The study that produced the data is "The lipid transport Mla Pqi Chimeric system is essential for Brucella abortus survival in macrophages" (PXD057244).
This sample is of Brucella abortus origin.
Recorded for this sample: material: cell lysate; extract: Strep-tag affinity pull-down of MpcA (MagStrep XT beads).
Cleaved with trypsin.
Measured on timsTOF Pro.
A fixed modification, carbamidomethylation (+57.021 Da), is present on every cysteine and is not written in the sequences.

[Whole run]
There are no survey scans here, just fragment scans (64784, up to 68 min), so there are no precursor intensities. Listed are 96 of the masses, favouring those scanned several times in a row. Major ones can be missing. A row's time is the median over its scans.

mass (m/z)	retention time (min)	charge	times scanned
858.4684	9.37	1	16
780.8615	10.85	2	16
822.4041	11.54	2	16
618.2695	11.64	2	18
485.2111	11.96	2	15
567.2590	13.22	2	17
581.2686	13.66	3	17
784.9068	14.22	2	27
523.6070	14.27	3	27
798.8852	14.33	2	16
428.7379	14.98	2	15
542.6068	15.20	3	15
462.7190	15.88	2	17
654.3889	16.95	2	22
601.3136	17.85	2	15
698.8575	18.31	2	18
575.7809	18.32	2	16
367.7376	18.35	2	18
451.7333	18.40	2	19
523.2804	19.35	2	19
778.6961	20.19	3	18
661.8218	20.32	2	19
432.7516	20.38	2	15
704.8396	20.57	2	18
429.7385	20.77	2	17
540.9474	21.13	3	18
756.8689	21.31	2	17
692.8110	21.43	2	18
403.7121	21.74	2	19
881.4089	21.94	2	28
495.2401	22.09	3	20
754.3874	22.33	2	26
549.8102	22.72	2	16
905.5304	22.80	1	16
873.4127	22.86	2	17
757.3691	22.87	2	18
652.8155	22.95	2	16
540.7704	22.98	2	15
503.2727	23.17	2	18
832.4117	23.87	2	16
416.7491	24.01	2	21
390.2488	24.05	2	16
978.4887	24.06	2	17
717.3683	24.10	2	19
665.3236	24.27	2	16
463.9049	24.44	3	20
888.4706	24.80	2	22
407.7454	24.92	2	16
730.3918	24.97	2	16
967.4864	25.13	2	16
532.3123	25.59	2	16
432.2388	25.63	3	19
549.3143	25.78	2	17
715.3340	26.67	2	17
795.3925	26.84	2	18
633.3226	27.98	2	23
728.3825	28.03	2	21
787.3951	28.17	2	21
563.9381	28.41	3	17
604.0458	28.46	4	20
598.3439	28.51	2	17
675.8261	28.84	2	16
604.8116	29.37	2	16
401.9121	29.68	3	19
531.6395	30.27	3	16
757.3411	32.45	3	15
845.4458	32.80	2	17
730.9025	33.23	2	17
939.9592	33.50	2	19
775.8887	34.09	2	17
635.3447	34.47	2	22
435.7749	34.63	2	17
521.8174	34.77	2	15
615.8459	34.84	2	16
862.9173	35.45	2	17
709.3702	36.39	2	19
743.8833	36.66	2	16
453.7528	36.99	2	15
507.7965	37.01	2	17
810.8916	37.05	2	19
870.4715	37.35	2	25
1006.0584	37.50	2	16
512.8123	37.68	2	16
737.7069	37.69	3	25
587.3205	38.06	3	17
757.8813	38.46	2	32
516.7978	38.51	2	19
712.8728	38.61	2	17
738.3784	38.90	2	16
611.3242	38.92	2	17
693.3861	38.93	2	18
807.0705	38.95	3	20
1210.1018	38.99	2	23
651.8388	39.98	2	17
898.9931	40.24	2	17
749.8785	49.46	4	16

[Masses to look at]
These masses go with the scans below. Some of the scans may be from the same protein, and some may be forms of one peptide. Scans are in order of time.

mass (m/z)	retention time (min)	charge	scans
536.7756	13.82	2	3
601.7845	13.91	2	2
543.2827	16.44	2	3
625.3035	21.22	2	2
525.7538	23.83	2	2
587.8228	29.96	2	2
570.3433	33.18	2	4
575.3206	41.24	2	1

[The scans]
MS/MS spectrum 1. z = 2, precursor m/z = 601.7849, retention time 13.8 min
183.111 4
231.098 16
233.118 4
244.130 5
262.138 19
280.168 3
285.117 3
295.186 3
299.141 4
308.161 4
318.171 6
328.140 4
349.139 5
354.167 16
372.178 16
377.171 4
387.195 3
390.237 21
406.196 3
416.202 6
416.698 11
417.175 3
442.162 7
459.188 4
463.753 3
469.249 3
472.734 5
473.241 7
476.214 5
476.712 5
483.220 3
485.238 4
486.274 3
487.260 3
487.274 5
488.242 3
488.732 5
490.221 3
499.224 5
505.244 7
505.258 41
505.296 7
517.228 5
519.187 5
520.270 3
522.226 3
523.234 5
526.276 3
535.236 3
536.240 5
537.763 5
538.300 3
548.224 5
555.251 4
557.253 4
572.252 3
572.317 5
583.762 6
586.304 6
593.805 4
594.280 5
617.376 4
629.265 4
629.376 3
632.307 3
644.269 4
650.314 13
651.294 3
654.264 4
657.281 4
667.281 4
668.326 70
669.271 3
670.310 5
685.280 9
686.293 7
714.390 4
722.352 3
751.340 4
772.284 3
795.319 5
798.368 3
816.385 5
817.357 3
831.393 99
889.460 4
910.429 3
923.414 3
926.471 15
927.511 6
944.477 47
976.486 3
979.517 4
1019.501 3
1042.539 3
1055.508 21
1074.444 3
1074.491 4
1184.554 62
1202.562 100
Assignments:
* 262.138 = y(2) +DK
* 390.237 = y(3) +K
* 505.258 = y(4) +D
* 668.326 = y(5) +Y
* 831.393 = y(6) +Y
* 416.202 = y(6)^2+
* 944.477 = y(7) +L
* 472.734 = y(7)^2+
* 372.178 = b(3) +EEL
* 535.236 = b(4) +Y
* 244.130 = y(2)-18
* 487.260 = y(4)-18
* 488.242 = y(4)-17
* 650.314 = y(5)-18
* 651.294 = y(5)-17
* 926.471 = y(7)-18
* 1055.508 = y(8)-18
* 354.167 = b(3)-18
* 517.228 = b(4)-18
* 795.319 = b(6)-18
* 923.414 = b(7)-18
* 231.098 = a(2)
* 1202.562 = p
* 406.196 = internal-ELY
* 442.162 = internal-YYD
* 555.251 = internal-LYYD
Rank 1: EELYYDKDK (confidence 99%)
From: NADH-quinone oxidoreductase subunit I (nuoI, Q57DU3)

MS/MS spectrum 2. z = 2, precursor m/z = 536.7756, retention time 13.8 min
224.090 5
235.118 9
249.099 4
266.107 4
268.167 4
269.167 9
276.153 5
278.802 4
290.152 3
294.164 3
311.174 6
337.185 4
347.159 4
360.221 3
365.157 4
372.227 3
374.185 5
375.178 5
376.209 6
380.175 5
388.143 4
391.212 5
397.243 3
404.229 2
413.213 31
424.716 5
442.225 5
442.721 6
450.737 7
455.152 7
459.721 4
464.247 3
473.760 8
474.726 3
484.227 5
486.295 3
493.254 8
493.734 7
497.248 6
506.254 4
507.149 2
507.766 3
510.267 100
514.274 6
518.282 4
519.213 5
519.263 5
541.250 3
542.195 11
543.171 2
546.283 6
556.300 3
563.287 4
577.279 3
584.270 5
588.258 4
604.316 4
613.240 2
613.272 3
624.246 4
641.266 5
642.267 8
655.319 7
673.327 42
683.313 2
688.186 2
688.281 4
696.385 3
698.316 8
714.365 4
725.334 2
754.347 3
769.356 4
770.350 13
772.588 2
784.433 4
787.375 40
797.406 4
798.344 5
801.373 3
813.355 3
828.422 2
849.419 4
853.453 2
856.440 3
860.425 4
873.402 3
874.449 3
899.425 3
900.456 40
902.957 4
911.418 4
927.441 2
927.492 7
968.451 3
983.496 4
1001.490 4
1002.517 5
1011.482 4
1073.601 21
Assignments:
* 276.153 = y(2) +EK
* 413.213 = y(3) +H
* 510.267 = y(4) +P
* 673.327 = y(5) +Y
* 787.375 = y(6) +N
* 900.456 = y(7) +L
* 450.737 = y(7)^2+
* 1001.490 = y(8) +T
* 563.287 = b(5)
* 797.406 = b(7) +PH
* 655.319 = y(5)-18
* 769.356 = y(6)-18
* 770.350 = y(6)-17
* 442.225 = y(7)-17^2+
* 983.496 = y(8)-18
* 268.167 = b(3)-18
* 235.118 = internal-PH
Rank 1: ATLNYPHEK (confidence 99%)
From: NADH-quinone oxidoreductase subunit I (nuoI, Q57DU3)

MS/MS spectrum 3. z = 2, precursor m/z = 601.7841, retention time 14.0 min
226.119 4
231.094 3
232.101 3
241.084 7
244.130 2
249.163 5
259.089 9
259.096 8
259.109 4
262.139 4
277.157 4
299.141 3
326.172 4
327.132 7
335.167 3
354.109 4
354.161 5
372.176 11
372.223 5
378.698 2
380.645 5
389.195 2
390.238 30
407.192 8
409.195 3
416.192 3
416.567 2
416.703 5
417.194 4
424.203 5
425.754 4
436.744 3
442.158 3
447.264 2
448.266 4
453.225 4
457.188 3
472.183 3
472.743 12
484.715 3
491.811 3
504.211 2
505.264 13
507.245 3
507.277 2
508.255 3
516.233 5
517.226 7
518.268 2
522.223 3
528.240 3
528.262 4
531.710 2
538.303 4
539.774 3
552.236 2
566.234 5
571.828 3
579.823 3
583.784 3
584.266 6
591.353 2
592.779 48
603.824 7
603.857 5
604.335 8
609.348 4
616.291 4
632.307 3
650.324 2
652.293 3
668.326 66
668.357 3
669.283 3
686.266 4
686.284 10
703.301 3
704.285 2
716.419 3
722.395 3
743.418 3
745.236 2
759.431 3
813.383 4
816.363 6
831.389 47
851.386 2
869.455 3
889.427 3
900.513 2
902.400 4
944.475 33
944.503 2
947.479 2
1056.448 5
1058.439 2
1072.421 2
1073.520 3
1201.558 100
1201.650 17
Same precursor as scan 1 and at about the same time. Shared peaks include that scan's y(2), y(3), y(4), y(5), y(6), y(6)^2+, y(7) and y(7)^2+.
Assignments:
* 262.139 = y(2) +DK
* 390.238 = y(3) +K
* 505.264 = y(4) +D
* 668.326 = y(5) +Y
* 831.389 = y(6) +Y
* 416.192 = y(6)^2+
* 944.475 = y(7) +L
* 472.743 = y(7)^2+
* 1073.520 = y(8) +E
* 259.089 = b(2) +EE
* 372.176 = b(3) +L
* 1056.448 = b(8)
* 244.130 = y(2)-18
* 372.223 = y(3)-18
* 650.324 = y(5)-18
* 813.383 = y(6)-18
* 407.192 = y(6)-18^2+
* 528.262 = y(8)-18^2+
* 241.084 = b(2)-18
* 354.161 = b(3)-18
* 517.226 = b(4)-18
* 231.094 = a(2)
* 592.779 = p-18^2+
* 277.157 = internal-LY
* 299.141 = internal-YY-28
* 327.132 = internal-YY
* 442.158 = internal-YYD
* 522.223 = internal-YDKD
Rank 1: EELYYDKDK (confidence 99%)
From: NADH-quinone oxidoreductase subunit I (nuoI, Q57DU3)

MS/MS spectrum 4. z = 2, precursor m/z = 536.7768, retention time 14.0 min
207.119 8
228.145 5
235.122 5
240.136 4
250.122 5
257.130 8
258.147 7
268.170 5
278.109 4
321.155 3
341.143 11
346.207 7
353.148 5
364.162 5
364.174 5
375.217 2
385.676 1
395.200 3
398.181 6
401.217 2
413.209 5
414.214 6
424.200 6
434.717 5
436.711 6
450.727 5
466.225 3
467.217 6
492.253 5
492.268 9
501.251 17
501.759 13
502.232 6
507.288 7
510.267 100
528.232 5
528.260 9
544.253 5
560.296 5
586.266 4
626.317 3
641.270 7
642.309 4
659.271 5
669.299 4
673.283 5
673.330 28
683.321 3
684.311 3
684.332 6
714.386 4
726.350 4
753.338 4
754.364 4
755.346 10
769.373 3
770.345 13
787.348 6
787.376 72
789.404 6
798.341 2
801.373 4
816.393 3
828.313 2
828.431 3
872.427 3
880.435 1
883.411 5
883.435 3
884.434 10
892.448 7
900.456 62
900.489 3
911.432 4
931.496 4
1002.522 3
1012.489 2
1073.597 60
Same precursor as scan 2 and at about the same time. Recurring here: that scan's y(3), y(4), y(5), y(6), y(7) and y(7)^2+.
Assignments:
* 413.209 = y(3) +HEK
* 510.267 = y(4) +P
* 673.330 = y(5) +Y
* 787.376 = y(6) +N
* 900.456 = y(7) +L
* 450.727 = y(7)^2+
* 501.251 = y(8)^2+ +T
* 258.147 = y(2)-18
* 395.200 = y(3)-18
* 492.253 = y(4)-18
* 769.373 = y(6)-18
* 770.345 = y(6)-17
* 385.676 = y(6)-17^2+
* 883.435 = y(7)-17
* 268.170 = b(3)-18
* 528.260 = p-17^2+
* 364.162 = internal-PHE
* 398.181 = internal-YPH
Rank 1: ATLNYPHEK (confidence 99%)
From: NADH-quinone oxidoreductase subunit I (nuoI, Q57DU3)

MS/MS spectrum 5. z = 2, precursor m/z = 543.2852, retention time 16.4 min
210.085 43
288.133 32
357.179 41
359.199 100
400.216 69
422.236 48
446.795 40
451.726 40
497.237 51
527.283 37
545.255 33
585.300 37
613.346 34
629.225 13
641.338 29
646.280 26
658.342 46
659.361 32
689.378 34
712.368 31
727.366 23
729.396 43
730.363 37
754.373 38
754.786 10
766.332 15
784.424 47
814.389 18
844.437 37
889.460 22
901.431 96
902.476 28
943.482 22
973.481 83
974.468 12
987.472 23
Assignments:
* 359.199 = y(3) +PSR
* 658.342 = y(6) +GIE
* 729.396 = y(7) +A
* 901.431 = y(9) +GD
* 357.179 = b(4)
* 727.366 = b(8)
* 712.368 = y(7)-17
Rank 1: IAGDAGIEPSR (confidence 90%)
From: Dihydropteroate synthase (folP, Q57DA1)

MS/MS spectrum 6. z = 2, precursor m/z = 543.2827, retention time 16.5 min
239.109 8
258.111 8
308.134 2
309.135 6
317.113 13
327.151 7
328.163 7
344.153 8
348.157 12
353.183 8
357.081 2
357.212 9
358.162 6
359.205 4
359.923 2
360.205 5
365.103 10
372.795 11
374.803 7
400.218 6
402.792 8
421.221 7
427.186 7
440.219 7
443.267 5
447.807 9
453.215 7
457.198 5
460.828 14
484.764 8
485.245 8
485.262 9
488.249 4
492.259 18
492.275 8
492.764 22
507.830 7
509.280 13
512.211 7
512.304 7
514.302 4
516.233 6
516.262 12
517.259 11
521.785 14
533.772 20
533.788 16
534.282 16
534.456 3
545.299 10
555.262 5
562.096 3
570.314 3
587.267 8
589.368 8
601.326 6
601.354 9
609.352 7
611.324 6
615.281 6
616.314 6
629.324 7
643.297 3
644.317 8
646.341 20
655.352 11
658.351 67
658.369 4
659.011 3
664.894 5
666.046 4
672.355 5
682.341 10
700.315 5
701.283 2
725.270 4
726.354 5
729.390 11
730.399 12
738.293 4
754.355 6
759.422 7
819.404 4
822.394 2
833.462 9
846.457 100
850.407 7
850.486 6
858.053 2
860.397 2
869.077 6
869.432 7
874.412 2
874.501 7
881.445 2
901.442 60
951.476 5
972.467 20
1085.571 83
The same precursor as scan 5 and at about the same time. The peaks in common include that scan's y(3), y(6), y(7) and y(9).
Assignments:
* 359.205 = y(3) +PSR
* 488.249 = y(4) +E
* 601.326 = y(5) +I
* 658.351 = y(6) +G
* 729.390 = y(7) +A
* 901.442 = y(9) +GD
* 972.467 = y(10) +A
* 485.245 = b(6)
* 534.282 = p-18^2+
Rank 1: IAGDAGIEPSR (confidence 99%)
From: Dihydropteroate synthase (folP, Q57DA1)

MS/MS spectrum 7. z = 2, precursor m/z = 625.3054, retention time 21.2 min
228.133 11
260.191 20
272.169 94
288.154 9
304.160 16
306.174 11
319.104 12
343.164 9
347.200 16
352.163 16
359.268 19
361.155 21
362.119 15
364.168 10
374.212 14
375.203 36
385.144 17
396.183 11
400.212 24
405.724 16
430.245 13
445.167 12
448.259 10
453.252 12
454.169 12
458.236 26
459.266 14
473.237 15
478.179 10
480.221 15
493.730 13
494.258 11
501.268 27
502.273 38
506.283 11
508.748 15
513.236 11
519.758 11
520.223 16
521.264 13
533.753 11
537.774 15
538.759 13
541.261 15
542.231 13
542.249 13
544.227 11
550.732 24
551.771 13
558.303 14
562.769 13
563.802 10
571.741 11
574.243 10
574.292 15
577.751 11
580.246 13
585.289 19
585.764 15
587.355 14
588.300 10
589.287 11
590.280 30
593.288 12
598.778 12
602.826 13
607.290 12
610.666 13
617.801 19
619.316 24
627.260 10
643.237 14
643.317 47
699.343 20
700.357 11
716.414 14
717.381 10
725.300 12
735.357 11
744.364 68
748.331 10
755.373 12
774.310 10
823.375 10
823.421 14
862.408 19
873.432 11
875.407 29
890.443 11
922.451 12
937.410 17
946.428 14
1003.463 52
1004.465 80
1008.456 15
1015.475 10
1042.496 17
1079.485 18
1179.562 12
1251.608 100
Assignments:
* 272.169 = y(2) +PR
* 458.236 = y(4) +AD
* 643.317 = y(6) +GQ
* 744.364 = y(7) +T
* 875.407 = y(8) +M
* 1003.463 = y(10) +GA
* 551.771 = y(11)^2+ +V
* 375.203 = b(4)
* 607.290 = b(6) +MT
* 364.168 = y(7)-17^2+
* 589.287 = b(6)-18
* 228.133 = internal-VGA
* 361.155 = internal-GAMT
Rank 1: FVGAMTGQADPR (confidence 99%)
From: Dihydropteroate synthase (folP, Q57DA1)
Likely interfering peptide: AVAAGM[Oxidation]NPM[Oxidation]DLK (2+, m/z 625.30): y(5) 619.316, y(8) 937.410, y(9) 1008.456, y(10) 1079.485

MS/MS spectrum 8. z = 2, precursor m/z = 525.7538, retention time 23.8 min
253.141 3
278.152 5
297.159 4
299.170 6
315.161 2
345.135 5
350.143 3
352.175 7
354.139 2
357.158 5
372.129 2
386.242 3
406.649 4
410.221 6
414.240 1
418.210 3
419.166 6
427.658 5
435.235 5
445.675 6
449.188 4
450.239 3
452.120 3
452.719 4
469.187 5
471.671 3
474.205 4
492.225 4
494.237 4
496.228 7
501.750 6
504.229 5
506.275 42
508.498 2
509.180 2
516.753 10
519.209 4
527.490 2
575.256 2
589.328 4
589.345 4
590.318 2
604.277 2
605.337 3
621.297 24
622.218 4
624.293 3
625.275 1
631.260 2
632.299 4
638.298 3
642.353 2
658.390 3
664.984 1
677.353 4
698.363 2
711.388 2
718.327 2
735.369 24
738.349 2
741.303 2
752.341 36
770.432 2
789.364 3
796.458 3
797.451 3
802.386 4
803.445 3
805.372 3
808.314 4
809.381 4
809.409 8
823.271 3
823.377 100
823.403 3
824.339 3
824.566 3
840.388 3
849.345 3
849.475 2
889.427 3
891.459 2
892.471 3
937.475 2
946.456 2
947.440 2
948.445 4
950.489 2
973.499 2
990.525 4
Assignments:
* 435.235 = y(3) +PYR
* 506.275 = y(4) +A
* 621.297 = y(5) +D
* 752.341 = y(6) +M
* 823.377 = y(7) +A
* 299.170 = b(3) +NIA
* 418.210 = y(3)-17
* 604.277 = y(5)-17
* 805.372 = y(7)-18
* 516.753 = p-18^2+
Rank 1: NIAMDAPYR (confidence 99%)
From: NADH-quinone oxidoreductase subunit I (nuoI, Q57DU3)

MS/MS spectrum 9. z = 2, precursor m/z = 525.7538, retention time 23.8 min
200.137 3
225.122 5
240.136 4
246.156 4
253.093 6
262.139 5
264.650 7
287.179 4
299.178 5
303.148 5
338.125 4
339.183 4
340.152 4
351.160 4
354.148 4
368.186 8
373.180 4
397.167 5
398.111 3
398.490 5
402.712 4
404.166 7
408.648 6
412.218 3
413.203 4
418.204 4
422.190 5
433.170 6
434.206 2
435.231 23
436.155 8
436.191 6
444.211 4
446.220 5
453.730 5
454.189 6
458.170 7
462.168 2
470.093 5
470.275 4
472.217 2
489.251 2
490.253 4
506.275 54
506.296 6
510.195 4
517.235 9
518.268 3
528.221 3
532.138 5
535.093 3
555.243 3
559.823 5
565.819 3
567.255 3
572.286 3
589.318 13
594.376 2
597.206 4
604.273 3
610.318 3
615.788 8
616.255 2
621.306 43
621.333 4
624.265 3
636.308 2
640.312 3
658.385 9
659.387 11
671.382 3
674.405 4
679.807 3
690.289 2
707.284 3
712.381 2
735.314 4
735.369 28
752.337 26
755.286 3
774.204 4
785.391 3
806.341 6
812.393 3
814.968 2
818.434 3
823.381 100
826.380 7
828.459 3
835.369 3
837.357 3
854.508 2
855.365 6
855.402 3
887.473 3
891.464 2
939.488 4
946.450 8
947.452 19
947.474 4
The same precursor as scan 8 and at about the same time. Shared peaks include scan 8's y(3), y(4), y(5), y(6) and y(7).
Assignments:
* 435.231 = y(3) +PYR
* 506.275 = y(4) +A
* 621.306 = y(5) +D
* 752.337 = y(6) +M
* 823.381 = y(7) +A
* 418.204 = y(3)-17
* 489.251 = y(4)-17
* 604.273 = y(5)-17
* 735.314 = y(6)-17
* 806.341 = y(7)-17
* 528.221 = b(5)-17
* 200.137 = a(2)
* 517.235 = p-17^2+
Rank 1: NIAMDAPYR (confidence 99%)
From: NADH-quinone oxidoreductase subunit I (nuoI, Q57DU3)

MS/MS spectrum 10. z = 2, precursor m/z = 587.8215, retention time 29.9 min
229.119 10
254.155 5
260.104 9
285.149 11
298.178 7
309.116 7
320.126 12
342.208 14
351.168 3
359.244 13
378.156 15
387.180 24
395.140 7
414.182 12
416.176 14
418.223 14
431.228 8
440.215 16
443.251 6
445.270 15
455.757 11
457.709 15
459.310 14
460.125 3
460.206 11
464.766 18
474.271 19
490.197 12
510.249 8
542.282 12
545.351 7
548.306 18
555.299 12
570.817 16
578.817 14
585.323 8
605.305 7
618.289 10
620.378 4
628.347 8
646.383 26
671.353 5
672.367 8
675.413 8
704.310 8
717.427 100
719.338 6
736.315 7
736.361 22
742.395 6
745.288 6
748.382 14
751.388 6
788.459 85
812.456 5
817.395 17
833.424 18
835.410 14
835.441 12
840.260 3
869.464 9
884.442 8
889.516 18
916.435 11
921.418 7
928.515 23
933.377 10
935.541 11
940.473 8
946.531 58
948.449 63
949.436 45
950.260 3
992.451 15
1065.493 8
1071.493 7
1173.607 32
Assignments:
* 359.244 = y(3) +ALR
* 545.351 = y(5) +SV
* 646.383 = y(6) +T
* 717.427 = y(7) +A
* 788.459 = y(8) +A
* 889.516 = y(9) +T
* 946.531 = y(10) +G
* 229.119 = b(2) +DI
* 387.180 = b(4) +GT
* 342.208 = y(3)-17
* 928.515 = y(10)-18
* 464.766 = y(10)-18^2+
* 440.215 = b(5)-18
* 578.817 = p-18^2+
Rank 1: DIGTAATSVALR (confidence 90%)
From: Dihydropteroate synthase (folP, Q57DA1)

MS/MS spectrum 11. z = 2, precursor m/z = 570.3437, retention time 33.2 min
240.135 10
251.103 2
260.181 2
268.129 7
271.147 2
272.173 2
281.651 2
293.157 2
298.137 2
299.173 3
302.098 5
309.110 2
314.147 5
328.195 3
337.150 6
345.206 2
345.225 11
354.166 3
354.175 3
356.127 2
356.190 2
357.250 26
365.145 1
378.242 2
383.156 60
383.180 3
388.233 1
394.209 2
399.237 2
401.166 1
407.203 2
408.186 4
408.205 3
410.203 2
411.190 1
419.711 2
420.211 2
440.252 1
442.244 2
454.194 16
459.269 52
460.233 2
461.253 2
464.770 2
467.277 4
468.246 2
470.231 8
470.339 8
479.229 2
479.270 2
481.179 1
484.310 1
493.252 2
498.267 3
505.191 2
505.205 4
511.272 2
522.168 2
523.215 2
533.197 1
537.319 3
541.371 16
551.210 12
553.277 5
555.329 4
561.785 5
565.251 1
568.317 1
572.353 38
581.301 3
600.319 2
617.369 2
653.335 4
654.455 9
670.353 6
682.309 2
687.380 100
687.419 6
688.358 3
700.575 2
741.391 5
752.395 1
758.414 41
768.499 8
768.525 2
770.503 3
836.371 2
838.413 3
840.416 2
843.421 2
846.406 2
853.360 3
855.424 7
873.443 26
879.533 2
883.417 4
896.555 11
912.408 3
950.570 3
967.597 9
Assignments:
* 357.250 = y(3) +PLK
* 470.339 = y(4) +L
* 541.371 = y(5) +A
* 654.455 = y(6) +I
* 768.499 = y(7) +N
* 896.555 = y(8) +Q
* 967.597 = y(9) +A
* 670.353 = b(7)
* 879.533 = y(8)-17
* 950.570 = y(9)-17
* 354.175 = b(4)-18
* 581.301 = b(6)-18
Rank 1: TAAQNIALPLK (confidence 99%)
From: Methionine import ATP-binding protein MetN (metN, Q579H8)

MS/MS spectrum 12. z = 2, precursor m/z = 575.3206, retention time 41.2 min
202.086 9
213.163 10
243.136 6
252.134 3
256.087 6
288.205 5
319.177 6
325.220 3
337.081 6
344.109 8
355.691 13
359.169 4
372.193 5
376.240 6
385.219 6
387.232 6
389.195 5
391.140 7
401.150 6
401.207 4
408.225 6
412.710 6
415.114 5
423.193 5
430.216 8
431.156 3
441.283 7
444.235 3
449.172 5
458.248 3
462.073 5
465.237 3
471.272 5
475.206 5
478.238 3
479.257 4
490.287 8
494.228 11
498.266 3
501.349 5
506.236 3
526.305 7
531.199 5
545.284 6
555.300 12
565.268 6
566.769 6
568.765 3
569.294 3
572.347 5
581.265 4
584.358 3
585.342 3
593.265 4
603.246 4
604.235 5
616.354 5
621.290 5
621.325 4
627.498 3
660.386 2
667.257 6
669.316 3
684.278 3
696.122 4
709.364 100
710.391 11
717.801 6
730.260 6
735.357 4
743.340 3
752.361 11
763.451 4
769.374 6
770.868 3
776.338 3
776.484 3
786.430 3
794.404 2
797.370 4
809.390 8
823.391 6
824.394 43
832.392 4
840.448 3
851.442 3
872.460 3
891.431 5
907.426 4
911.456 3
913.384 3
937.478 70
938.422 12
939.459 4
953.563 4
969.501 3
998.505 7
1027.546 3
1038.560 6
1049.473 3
Assignments:
* 408.225 = y(4)
* 555.300 = y(5) +F
* 709.364 = y(7) +PG
* 824.394 = y(8) +D
* 937.478 = y(9) +L
* 213.163 = b(2) +IV
* 359.169 = internal-PGFG
Rank 1: IVLDPGFGFGK (confidence 99%)
From: Dihydropteroate synthase (folP, Q57DA1)

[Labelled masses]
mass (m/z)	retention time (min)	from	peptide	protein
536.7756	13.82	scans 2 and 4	ATLNYPHEK	nuoI
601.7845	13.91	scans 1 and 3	EELYYDKDK	nuoI
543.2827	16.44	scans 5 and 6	IAGDAGIEPSR	folP
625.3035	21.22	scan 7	FVGAMTGQADPR	folP
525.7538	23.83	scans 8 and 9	NIAMDAPYR	nuoI
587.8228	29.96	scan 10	DIGTAATSVALR	folP
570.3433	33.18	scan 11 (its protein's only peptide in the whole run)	TAAQNIALPLK	metN (rests on one peptide)
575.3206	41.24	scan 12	IVLDPGFGFGK	folP

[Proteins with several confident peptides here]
- Scans 1, 2, 3, 4, 8 and 9: 3 peptides of NADH-quinone oxidoreductase subunit I (nuoI, Q57DU3). These scans cover residues 32-40, 132-140 and 155-163 of its 163 residues.
- Scans 5, 6, 7, 10 and 12: 4 peptides of Dihydropteroate synthase (folP, Q57DA1). These scans cover residues 170-191, 222-233 and 236-247 of its 279 residues.